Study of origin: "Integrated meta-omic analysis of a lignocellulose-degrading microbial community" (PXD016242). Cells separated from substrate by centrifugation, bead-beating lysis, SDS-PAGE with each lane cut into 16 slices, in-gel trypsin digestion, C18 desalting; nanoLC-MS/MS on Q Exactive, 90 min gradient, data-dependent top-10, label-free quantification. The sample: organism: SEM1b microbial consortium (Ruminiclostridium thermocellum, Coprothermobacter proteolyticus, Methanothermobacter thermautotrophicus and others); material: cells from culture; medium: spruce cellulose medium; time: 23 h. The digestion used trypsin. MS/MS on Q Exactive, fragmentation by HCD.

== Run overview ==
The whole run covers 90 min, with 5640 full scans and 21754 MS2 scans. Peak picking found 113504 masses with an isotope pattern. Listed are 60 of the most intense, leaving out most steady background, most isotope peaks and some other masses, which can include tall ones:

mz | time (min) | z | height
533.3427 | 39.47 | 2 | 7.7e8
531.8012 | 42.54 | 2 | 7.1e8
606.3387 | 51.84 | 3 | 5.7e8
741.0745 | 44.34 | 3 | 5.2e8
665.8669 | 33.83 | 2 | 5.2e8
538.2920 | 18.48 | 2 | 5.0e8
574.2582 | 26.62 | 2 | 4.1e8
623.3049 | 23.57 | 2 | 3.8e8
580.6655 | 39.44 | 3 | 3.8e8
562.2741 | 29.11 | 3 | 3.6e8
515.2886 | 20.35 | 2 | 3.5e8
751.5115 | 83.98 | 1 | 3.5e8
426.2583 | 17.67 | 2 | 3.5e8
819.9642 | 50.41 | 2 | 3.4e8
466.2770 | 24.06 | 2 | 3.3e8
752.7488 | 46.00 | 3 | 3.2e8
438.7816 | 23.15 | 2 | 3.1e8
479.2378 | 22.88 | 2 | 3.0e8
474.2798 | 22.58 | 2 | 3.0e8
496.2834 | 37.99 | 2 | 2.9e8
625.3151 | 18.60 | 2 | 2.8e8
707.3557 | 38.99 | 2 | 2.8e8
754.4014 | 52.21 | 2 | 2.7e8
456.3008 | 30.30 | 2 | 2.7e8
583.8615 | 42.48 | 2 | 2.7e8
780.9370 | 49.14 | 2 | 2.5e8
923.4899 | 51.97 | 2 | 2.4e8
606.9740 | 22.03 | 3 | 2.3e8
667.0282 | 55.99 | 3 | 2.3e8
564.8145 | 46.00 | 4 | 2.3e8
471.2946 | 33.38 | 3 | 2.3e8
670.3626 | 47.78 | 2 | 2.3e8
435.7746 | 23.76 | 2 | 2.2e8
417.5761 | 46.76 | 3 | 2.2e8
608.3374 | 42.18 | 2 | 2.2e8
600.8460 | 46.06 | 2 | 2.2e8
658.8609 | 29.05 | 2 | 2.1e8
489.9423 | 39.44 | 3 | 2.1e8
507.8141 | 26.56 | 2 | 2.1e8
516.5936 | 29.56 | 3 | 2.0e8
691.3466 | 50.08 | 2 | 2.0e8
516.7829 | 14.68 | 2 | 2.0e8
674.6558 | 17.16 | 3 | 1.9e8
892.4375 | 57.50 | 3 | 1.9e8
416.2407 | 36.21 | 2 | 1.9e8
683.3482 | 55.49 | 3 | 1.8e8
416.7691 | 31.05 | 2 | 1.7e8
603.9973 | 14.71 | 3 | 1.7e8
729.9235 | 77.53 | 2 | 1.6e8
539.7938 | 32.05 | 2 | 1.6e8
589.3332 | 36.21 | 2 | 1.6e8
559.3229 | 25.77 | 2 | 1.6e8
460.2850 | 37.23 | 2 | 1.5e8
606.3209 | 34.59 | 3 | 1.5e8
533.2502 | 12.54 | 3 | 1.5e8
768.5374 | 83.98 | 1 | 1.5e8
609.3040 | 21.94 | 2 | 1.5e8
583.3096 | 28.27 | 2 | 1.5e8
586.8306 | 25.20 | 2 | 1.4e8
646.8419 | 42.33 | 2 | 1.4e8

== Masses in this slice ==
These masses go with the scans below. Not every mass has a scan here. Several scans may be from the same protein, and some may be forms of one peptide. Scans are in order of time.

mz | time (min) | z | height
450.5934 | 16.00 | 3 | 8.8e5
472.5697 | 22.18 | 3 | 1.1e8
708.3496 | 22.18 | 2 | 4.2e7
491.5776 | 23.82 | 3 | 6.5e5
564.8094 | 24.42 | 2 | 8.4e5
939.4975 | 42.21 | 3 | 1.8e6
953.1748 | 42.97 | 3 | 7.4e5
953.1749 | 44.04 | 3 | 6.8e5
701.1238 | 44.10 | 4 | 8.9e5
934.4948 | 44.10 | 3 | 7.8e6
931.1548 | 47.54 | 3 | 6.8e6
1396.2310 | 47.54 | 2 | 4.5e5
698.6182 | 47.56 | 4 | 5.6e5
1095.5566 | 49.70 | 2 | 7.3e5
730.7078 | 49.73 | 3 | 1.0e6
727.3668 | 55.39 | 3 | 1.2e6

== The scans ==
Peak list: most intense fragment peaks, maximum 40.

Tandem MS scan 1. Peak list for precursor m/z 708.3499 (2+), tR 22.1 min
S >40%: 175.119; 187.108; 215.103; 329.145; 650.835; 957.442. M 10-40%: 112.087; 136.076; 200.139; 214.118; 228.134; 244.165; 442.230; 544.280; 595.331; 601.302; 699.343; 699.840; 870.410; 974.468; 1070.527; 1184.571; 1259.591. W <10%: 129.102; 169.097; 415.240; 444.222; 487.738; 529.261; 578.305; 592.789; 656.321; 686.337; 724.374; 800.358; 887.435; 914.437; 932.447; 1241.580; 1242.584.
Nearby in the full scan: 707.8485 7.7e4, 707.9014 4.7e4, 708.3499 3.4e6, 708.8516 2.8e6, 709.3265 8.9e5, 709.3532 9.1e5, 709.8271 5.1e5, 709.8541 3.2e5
Best match: DVNLSYEYTRR
Estimated probability: 0.99
Source protein: Malic protein NAD-binding protein (Cthe_0344, A3DCA3, Acetivibrio thermocellus)
What each peak is: y1 = 175.119 | y4 = 595.331 | y5 = 724.374 | y6 = 887.435 | y6^2 = 444.222 | y7 = 974.468 | y7^2 = 487.738 | y8^2 = 544.280 | y9^2 = 601.302 | y10^2 = 650.835 | b2 = 215.103 | b3 = 329.145 | b4 = 442.230 | b5 = 529.261 | b10 = 1241.580 | y3-NH3 = 415.240 | y4-NH3 = 578.305 | y6-NH3 = 870.410 | y7-NH3 = 957.442 | y8-NH3 = 1070.527 | y9-NH3 = 1184.571 | y9-NH3^2 = 592.789 | a2 = 187.108 | p-H2O^2 = 699.343 | p-NH3^2 = 699.840 | int(NL-CO) = 200.139 | int(VN) = 214.118 | int(NL) = 228.134 | R-NH3 immonium = 112.087 | Y immonium = 136.076 | b10 13C = 1242.584

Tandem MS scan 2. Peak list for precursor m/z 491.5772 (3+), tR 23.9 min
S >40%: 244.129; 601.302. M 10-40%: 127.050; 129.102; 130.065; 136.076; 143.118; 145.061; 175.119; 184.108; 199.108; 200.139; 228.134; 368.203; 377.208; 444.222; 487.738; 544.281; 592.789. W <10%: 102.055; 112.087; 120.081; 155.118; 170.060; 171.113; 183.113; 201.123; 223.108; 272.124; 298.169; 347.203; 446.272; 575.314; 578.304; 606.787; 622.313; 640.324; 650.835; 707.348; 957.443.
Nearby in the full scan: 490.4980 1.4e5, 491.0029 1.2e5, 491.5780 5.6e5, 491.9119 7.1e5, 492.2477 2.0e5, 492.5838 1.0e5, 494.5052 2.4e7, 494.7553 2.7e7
Compared with scan 1, the neutral mass is about 57.02 Da heavier. Shared peaks include that scan's y1, y6^2, y7^2, y8^2, y9^2 and y10^2. Shifted by that mass: scan 1's b2 to 272.124.
Best match: [Carbamidomethyl]-DVNLSYEYTRR
Estimated probability: 0.85
Next best: D[Carbamidomethyl]VNLSYEYTRR 0.05
Too few site-determining ions to place the modification firmly.
Source protein: Malic protein NAD-binding protein (Cthe_0344, A3DCA3, Acetivibrio thermocellus)
What each peak is (top candidate): y1 = 175.119 | y4^2 = 298.169 | y6^2 = 444.222 | y7^2 = 487.738 | y8^2 = 544.281 | y9^2 = 601.302 | y10^2 = 650.835 | b2 = 272.124 | y4-NH3 = 578.304 | y5-NH3 = 707.348 | y7-NH3 = 957.443 | y9-NH3^2 = 592.789 | a1 = 145.061 | a2 = 244.129 | int(LS-H2O) = 183.113 | int(NL-CO) = 200.139 | int(LS) = 201.123 | int(NL) = 228.134 | E immonium = 102.055 | R-NH3 immonium = 112.087 | Y immonium = 136.076

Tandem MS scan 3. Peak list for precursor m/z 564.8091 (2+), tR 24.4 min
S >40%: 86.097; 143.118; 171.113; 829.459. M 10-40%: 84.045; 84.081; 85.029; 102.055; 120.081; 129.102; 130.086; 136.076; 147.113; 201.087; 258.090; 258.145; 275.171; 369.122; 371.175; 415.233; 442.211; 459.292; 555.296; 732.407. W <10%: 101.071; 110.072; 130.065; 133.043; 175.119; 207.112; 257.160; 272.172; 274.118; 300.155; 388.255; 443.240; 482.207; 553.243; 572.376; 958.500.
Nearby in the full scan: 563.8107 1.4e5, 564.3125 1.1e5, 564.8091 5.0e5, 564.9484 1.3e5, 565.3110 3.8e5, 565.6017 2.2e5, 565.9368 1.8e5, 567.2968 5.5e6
Best match: VAEPC[Carbamidomethyl]LAIQK
Estimated probability: 0.99
Source protein: Malic protein NAD-binding protein (Cthe_0344, A3DCA3, Acetivibrio thermocellus)
What each peak is: y1 = 147.113 | y2 = 275.171 | y3 = 388.255 | y4 = 459.292 | y5 = 572.376 | y6 = 732.407 | y7 = 829.459 | y7^2 = 415.233 | y8 = 958.500 | b2 = 171.113 | b3 = 300.155 | y1-H2O = 129.102 | y1-NH3 = 130.086 | y2-H2O = 257.160 | y2-NH3 = 258.145 | a2 = 143.118 | int(AE) = 201.087 | int(PC[Carbamidomethyl]) = 258.090 | int(PC[Carbamidomethyl]L) = 371.175 | int(PC[Carbamidomethyl]LA) = 442.211 | int(PC[Carbamidomethyl]LAI) = 555.296 | E-H2O immonium = 84.045 | K-NH3 immonium = 84.081 | L/I immonium = 86.097 | Q immonium = 101.071 | E immonium = 102.055 | C(cam) immonium = 133.043

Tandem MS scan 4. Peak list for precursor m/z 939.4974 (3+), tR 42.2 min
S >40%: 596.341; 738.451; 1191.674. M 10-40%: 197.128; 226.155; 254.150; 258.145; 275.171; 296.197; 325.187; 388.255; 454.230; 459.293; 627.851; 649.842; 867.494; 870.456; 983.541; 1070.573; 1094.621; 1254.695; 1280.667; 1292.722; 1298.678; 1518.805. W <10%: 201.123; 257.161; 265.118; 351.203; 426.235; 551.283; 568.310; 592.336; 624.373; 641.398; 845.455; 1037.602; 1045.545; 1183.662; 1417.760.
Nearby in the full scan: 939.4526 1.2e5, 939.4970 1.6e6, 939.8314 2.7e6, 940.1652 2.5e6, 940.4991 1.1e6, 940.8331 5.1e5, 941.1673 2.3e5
Compared with scan 3, the neutral mass is about 1687.87 Da heavier. The peaks in common include scan 3's y2, y3 and y4.
Best match: VPVSTKEELSLAYTPGVAEP[Oxidation]C[Carbamidomethyl]LAIQK
Estimated probability: 0.70
Source protein: Malic protein NAD-binding protein (Cthe_0344, A3DCA3, Acetivibrio thermocellus), if the peptide is right
What each peak is: y2 = 275.171 | y3 = 388.255 | y4 = 459.293 | y7 = 845.455 | y12 = 1298.678 | y12^2 = 649.842 | b2 = 197.128 | b3 = 296.197 | b8 = 870.456 | b9 = 983.541 | b10 = 1070.573 | b11 = 1183.662 | b11^2 = 592.336 | b12 = 1254.695 | b12^2 = 627.851 | b13 = 1417.760 | b14 = 1518.805 | y2-H2O = 257.161 | y2-NH3 = 258.145 | y12-H2O = 1280.667 | int(PGV) = 254.150 | int(PGVA) = 325.187 | int(PGVAE) = 454.230

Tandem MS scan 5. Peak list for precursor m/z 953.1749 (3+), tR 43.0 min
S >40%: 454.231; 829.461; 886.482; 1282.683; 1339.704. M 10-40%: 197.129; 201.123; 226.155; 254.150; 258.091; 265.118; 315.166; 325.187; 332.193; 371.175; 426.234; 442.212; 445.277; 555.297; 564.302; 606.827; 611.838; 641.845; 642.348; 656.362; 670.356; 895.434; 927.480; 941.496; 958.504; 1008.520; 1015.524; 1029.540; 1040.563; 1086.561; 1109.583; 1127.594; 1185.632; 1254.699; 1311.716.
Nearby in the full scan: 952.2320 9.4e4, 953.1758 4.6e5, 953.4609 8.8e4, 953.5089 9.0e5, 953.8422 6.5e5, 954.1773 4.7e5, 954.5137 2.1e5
Best match: [Carbamidomethyl]-VPVSTKEELSLAYTPGVAEPC[Carbamidomethyl]LAIQK
Estimated probability: 0.25
Next best: VPVSTK[Carbamidomethyl]EELSLAYTPGVAEPC[Carbamidomethyl]LAIQK 0.10
Too few site-determining ions to place the modification firmly.
Source protein: Malic protein NAD-binding protein (Cthe_0344, A3DCA3, Acetivibrio thermocellus), if the peptide is right
What each peak is (top candidate): y7 = 829.461 | y8 = 958.504 | y9 = 1029.540 | y11 = 1185.632 | y12 = 1282.683 | y12^2 = 641.845 | b2 = 254.150 | b8 = 927.480 | b9 = 1040.563 | b10 = 1127.594 | b10^2 = 564.302 | b12 = 1311.716 | b12^2 = 656.362 | b10-H2O = 1109.583 | b10-H2O^2 = 555.297 | b11-H2O^2 = 611.838 | b18-H2O^2 = 941.496 | a2 = 226.155 | int(PV) = 197.129 | int(LS) = 201.123 | int(PC[Carbamidomethyl]) = 258.091 | int(YT) = 265.118 | int(PGVA) = 325.187 | int(PC[Carbamidomethyl]L) = 371.175 | int(PC[Carbamidomethyl]LA) = 442.212 | int(PGVAE) = 454.231 | int(PVSTKE) = 642.348

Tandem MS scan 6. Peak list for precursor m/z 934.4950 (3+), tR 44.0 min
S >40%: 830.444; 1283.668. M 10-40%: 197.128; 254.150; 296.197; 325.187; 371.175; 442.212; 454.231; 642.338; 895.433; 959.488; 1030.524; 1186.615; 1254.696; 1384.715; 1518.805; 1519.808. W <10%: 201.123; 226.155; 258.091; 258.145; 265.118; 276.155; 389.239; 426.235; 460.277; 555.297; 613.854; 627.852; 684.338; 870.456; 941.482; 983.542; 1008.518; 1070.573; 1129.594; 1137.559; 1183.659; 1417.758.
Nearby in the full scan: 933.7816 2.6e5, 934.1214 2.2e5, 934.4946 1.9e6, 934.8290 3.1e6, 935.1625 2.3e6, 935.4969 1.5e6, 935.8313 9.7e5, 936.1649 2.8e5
Best match: VPVSTKEELSLAYTPGVAEPC[Carbamidomethyl]LAIQ[Deamidated]K
Estimated probability: 0.99
Source protein: Malic protein NAD-binding protein (Cthe_0344, A3DCA3, Acetivibrio thermocellus)
What each peak is: y2 = 276.155 | y3 = 389.239 | y4 = 460.277 | y7 = 830.444 | y8 = 959.488 | y9 = 1030.524 | y10 = 1129.594 | y11 = 1186.615 | y12 = 1283.668 | y12^2 = 642.338 | y13 = 1384.715 | b2 = 197.128 | b3 = 296.197 | b8 = 870.456 | b9 = 983.542 | b10 = 1070.573 | b11 = 1183.659 | b12 = 1254.696 | b12^2 = 627.852 | b13 = 1417.758 | b14 = 1518.805 | y2-H2O = 258.145 | y8-H2O = 941.482 | int(LS) = 201.123 | int(PGV) = 254.150 | int(PC[Carbamidomethyl]) = 258.091 | int(YT) = 265.118 | int(PGVA) = 325.187 | int(PC[Carbamidomethyl]L) = 371.175 | int(PC[Carbamidomethyl]LA) = 442.212 | int(PGVAE) = 454.231 | int(PC[Carbamidomethyl]LAI) = 555.297 | int(PC[Carbamidomethyl]LAIQ[Deamidated]) = 684.338 | b14 13C = 1519.808

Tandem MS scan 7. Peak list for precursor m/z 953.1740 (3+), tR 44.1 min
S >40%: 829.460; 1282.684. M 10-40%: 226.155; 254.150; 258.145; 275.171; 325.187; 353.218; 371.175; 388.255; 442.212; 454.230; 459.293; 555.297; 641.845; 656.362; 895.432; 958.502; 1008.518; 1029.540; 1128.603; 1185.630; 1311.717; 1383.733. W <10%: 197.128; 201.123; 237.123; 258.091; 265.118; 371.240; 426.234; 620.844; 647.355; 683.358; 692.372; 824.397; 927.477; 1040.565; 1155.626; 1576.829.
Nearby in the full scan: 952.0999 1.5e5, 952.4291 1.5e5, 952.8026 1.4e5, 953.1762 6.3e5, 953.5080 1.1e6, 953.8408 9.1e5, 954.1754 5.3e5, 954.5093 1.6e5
Against scan 3, this peptide measures about 1728.90 Da heavier. Recurring here: scan 3's y2, y3, y4, y7 and y8.
Best match: [Carbamidomethyl]-VPVSTKEELSLAYTPGVAEPC[Carbamidomethyl]LAIQK
Estimated probability: 0.65
Source protein: Malic protein NAD-binding protein (Cthe_0344, A3DCA3, Acetivibrio thermocellus), if the peptide is right
What each peak is: y2 = 275.171 | y3 = 388.255 | y4 = 459.293 | y7 = 829.460 | y8 = 958.502 | y9 = 1029.540 | y10 = 1128.603 | y11 = 1185.630 | y12 = 1282.684 | y12^2 = 641.845 | y13 = 1383.733 | y13^2 = 692.372 | b2 = 254.150 | b3 = 353.218 | b8 = 927.477 | b9 = 1040.565 | b11^2 = 620.844 | b12 = 1311.717 | b12^2 = 656.362 | y2-NH3 = 258.145 | y13-H2O^2 = 683.358 | b10-H2O^2 = 555.297 | b12-H2O^2 = 647.355 | a2 = 226.155 | int(PV) = 197.128 | int(LS) = 201.123 | int(YT-CO) = 237.123 | int(PC[Carbamidomethyl]) = 258.091 | int(YT) = 265.118 | int(PGVA) = 325.187 | int(PC[Carbamidomethyl]L) = 371.175 | int(PC[Carbamidomethyl]LA) = 442.212 | int(PGVAE) = 454.230

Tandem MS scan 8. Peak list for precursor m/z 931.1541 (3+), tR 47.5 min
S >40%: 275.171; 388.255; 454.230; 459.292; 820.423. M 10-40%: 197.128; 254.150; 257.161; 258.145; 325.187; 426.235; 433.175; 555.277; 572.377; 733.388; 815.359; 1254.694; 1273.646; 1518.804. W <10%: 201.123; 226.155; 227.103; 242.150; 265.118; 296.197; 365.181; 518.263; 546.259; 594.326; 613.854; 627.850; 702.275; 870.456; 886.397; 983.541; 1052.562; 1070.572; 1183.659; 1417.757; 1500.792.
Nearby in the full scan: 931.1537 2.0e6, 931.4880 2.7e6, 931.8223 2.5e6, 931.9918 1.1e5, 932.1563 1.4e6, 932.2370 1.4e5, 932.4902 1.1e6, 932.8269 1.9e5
Relative to scan 6, this peptide measures about 10.02 Da lighter. The peaks in common include scan 6's b8, b9, b10, b11, b12, b12^2, b13 and b14. Shifted by that mass: scan 6's y7 to 820.423, y12 to 1273.646.
Best match: VPVSTKEELSLAYTPGVAEPC[Trioxidation]LAIQK
Estimated probability: 0.90
Source protein: Malic protein NAD-binding protein (Cthe_0344, A3DCA3, Acetivibrio thermocellus)
What each peak is: y2 = 275.171 | y3 = 388.255 | y4 = 459.292 | y5 = 572.377 | y7 = 820.423 | y12 = 1273.646 | b2 = 197.128 | b3 = 296.197 | b8 = 870.456 | b9 = 983.541 | b10 = 1070.572 | b11 = 1183.659 | b12 = 1254.694 | b12^2 = 627.850 | b13 = 1417.757 | b14 = 1518.804 | y2-H2O = 257.161 | y2-NH3 = 258.145 | b10-H2O = 1052.562 | b14-H2O = 1500.792 | int(LS) = 201.123 | int(EP) = 227.103 | int(IQ) = 242.150 | int(PGV) = 254.150 | int(YT) = 265.118 | int(PGVA) = 325.187 | int(PC[Trioxidation]LA) = 433.175 | int(PGVAE) = 454.230 | int(PC[Trioxidation]LAI) = 546.259

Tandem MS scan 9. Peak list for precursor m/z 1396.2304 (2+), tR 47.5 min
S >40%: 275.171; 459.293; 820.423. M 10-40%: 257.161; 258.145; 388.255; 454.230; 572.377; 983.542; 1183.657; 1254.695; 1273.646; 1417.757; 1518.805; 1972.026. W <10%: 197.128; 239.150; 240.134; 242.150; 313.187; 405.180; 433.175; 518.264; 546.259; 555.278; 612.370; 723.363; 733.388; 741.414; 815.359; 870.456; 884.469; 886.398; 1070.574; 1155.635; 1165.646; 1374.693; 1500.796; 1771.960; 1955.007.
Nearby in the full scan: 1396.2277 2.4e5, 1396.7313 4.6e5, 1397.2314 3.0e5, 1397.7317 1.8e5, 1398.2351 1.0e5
The same neutral mass as scan 8, at another charge and at about the same time. The peaks in common include that scan's b13, b14, y2, y3, y4, y5, y7 and y12.
Best match: VPVSTKEELSLAYTPGVAEPC[Trioxidation]LAIQK
Estimated probability: 0.90
Source protein: Malic protein NAD-binding protein (Cthe_0344, A3DCA3, Acetivibrio thermocellus)
What each peak is: y2 = 275.171 | y3 = 388.255 | y4 = 459.293 | y5 = 572.377 | y7 = 820.423 | y12 = 1273.646 | y13 = 1374.693 | b2 = 197.128 | b6 = 612.370 | b7 = 741.414 | b8 = 870.456 | b9 = 983.542 | b10 = 1070.574 | b11 = 1183.657 | b12 = 1254.695 | b13 = 1417.757 | b14 = 1518.805 | b17 = 1771.960 | b19 = 1972.026 | y2-H2O = 257.161 | y2-NH3 = 258.145 | b11-H2O = 1165.646 | b14-H2O = 1500.796 | b19-NH3 = 1955.007 | int(IQ) = 242.150 | int(AIQ) = 313.187 | int(PC[Trioxidation]LA) = 433.175 | int(PGVAE) = 454.230 | int(PC[Trioxidation]LAI) = 546.259

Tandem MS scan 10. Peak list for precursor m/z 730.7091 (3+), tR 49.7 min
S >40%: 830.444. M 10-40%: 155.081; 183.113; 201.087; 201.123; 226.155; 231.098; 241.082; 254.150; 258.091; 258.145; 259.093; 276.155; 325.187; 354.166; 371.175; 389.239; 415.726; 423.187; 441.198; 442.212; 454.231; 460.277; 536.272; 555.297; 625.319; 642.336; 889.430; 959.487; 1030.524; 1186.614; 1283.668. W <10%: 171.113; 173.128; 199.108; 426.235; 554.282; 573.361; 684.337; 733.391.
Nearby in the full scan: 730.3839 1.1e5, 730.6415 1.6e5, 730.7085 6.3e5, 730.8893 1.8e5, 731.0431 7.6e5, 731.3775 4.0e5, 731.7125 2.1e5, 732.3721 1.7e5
Against scan 6, this peptide measures about 611.36 Da lighter. Shared peaks include that scan's y3, y4, y7, y8, y9, y11, y12 and y12^2. Moved by the same mass: scan 6's b8 to 259.093 (b2 here).
Best match: EELSLAYTPGVAEPC[Carbamidomethyl]LAIQ[Deamidated]K
Estimated probability: 0.99
Source protein: Malic protein NAD-binding protein (Cthe_0344, A3DCA3, Acetivibrio thermocellus)
What each peak is: y2 = 276.155 | y3 = 389.239 | y4 = 460.277 | y5 = 573.361 | y6 = 733.391 | y7 = 830.444 | y7^2 = 415.726 | y8 = 959.487 | y9 = 1030.524 | y11 = 1186.614 | y12 = 1283.668 | y12^2 = 642.336 | b2 = 259.093 | y2-H2O = 258.145 | b2-H2O = 241.082 | b3-H2O = 354.166 | b4-H2O = 441.198 | b5-H2O = 554.282 | b6-H2O = 625.319 | b8-H2O = 889.430 | a2 = 231.098 | int(PG) = 155.081 | int(VA) = 171.113 | int(LS-CO) = 173.128 | int(LS-H2O) = 183.113 | int(TP) = 199.108 | int(AE) = 201.087 | int(LS) = 201.123 | int(PGV) = 254.150 | int(PC[Carbamidomethyl]) = 258.091 | int(PGVA) = 325.187 | int(PC[Carbamidomethyl]L) = 371.175 | int(PC[Carbamidomethyl]LA) = 442.212 | int(PGVAE) = 454.231 | int(PC[Carbamidomethyl]LAI) = 555.297 | int(PC[Carbamidomethyl]LAIQ[Deamidated]) = 684.337

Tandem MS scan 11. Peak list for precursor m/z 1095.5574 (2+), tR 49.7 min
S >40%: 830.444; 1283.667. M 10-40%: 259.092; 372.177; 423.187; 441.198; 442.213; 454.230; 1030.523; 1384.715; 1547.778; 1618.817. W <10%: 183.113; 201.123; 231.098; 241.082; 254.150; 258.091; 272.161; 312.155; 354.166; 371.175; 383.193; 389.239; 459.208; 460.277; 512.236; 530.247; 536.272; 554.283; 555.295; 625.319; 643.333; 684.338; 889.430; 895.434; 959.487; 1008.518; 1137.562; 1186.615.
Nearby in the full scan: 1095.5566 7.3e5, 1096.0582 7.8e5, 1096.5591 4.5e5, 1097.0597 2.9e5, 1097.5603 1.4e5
Same neutral mass as scan 10, in a different charge state and at about the same time. Recurring here: scan 10's b2, y3, y4, y7, y8, y9, y11 and y12.
Best match: EELSLAYTPGVAEPC[Carbamidomethyl]LAIQ[Deamidated]K
Estimated probability: 0.98
Source protein: Malic protein NAD-binding protein (Cthe_0344, A3DCA3, Acetivibrio thermocellus)
What each peak is: y3 = 389.239 | y4 = 460.277 | y7 = 830.444 | y8 = 959.487 | y9 = 1030.523 | y11 = 1186.615 | y12 = 1283.667 | y13 = 1384.715 | y14 = 1547.778 | y15 = 1618.817 | b2 = 259.092 | b3 = 372.177 | b4 = 459.208 | b6 = 643.333 | b2-H2O = 241.082 | b3-H2O = 354.166 | b4-H2O = 441.198 | b5-H2O = 554.283 | b6-H2O = 625.319 | b8-H2O = 889.430 | a2 = 231.098 | int(LS-H2O) = 183.113 | int(LS) = 201.123 | int(PGV) = 254.150 | int(PC[Carbamidomethyl]) = 258.091 | int(SLA) = 272.161 | int(PC[Carbamidomethyl]L) = 371.175 | int(PC[Carbamidomethyl]LA) = 442.213 | int(PGVAE) = 454.230 | int(PC[Carbamidomethyl]LAI) = 555.295 | int(PC[Carbamidomethyl]LAIQ[Deamidated]) = 684.338

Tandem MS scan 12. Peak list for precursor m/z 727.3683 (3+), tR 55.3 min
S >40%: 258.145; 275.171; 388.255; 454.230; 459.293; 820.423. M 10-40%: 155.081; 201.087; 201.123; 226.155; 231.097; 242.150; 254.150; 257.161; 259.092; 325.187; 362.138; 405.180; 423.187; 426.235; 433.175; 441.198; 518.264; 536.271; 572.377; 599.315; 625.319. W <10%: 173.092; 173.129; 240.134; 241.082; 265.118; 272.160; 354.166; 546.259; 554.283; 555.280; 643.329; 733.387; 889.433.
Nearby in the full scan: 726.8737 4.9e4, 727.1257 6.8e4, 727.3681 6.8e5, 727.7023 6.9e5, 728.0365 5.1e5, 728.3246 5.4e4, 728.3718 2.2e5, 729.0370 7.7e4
Best match: EELSLAYTPGVAEPC[Trioxidation]LAIQK
Estimated probability: 0.40
Source protein: Malic protein NAD-binding protein (Cthe_0344, A3DCA3, Acetivibrio thermocellus), if the peptide is right
What each peak is: y2 = 275.171 | y3 = 388.255 | y4 = 459.293 | y5 = 572.377 | y7 = 820.423 | b2 = 259.092 | b6 = 643.329 | y2-H2O = 257.161 | y2-NH3 = 258.145 | b2-H2O = 241.082 | b3-H2O = 354.166 | b4-H2O = 441.198 | b5-H2O = 554.283 | b6-H2O = 625.319 | b8-H2O = 889.433 | a2 = 231.097 | int(PG) = 155.081 | int(AE-CO) = 173.092 | int(LS-CO) = 173.129 | int(AE) = 201.087 | int(LS) = 201.123 | int(IQ) = 242.150 | int(PGV) = 254.150 | int(YT) = 265.118 | int(SLA) = 272.160 | int(PGVA) = 325.187 | int(PC[Trioxidation]L) = 362.138 | int(PC[Trioxidation]LA) = 433.175 | int(PGVAE) = 454.230 | int(PC[Trioxidation]LAI) = 546.259

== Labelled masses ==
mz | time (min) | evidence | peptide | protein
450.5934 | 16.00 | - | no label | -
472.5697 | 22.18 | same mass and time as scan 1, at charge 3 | DVNLSYEYTRR | Malic protein NAD-binding protein (A3DCA3)
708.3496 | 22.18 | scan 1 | DVNLSYEYTRR | Malic protein NAD-binding protein (A3DCA3)
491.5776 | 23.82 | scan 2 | [Carbamidomethyl]-DVNLSYEYTRR (site uncertain) | Malic protein NAD-binding protein (A3DCA3)
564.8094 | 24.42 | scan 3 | VAEPC[Carbamidomethyl]LAIQK | Malic protein NAD-binding protein (A3DCA3)
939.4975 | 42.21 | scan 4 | VPVSTKEELSLAYTPGVAEP[Oxidation]C[Carbamidomethyl]LAIQK (uncertain) | Malic protein NAD-binding protein (A3DCA3), if the peptide is right
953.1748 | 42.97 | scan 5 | [Carbamidomethyl]-VPVSTKEELSLAYTPGVAEPC[Carbamidomethyl]LAIQK (only a guess) | Malic protein NAD-binding protein (A3DCA3), if the peptide is right
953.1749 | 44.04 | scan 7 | [Carbamidomethyl]-VPVSTKEELSLAYTPGVAEPC[Carbamidomethyl]LAIQK (uncertain) | Malic protein NAD-binding protein (A3DCA3), if the peptide is right
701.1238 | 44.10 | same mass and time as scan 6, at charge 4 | VPVSTKEELSLAYTPGVAEPC[Carbamidomethyl]LAIQ[Deamidated]K | Malic protein NAD-binding protein (A3DCA3)
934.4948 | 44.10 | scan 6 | VPVSTKEELSLAYTPGVAEPC[Carbamidomethyl]LAIQ[Deamidated]K | Malic protein NAD-binding protein (A3DCA3)
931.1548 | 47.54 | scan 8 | VPVSTKEELSLAYTPGVAEPC[Trioxidation]LAIQK | Malic protein NAD-binding protein (A3DCA3)
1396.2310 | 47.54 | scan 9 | VPVSTKEELSLAYTPGVAEPC[Trioxidation]LAIQK | Malic protein NAD-binding protein (A3DCA3)
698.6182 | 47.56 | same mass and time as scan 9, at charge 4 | VPVSTKEELSLAYTPGVAEPC[Trioxidation]LAIQK | Malic protein NAD-binding protein (A3DCA3)
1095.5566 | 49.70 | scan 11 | EELSLAYTPGVAEPC[Carbamidomethyl]LAIQ[Deamidated]K | Malic protein NAD-binding protein (A3DCA3)
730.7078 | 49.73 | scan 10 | EELSLAYTPGVAEPC[Carbamidomethyl]LAIQ[Deamidated]K | Malic protein NAD-binding protein (A3DCA3)
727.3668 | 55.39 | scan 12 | EELSLAYTPGVAEPC[Trioxidation]LAIQK (only a guess) | Malic protein NAD-binding protein (A3DCA3), if the peptide is right

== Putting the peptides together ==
- Scans 1, 2, 3, 6, 8, 9, 10 and 11: 4 peptides of Malic protein NAD-binding protein (Cthe_0344, A3DCA3, Acetivibrio thermocellus). These scans cover residues 24-60 of its 390 residues. Scans 4, 5, 7 and 12 may belong here too.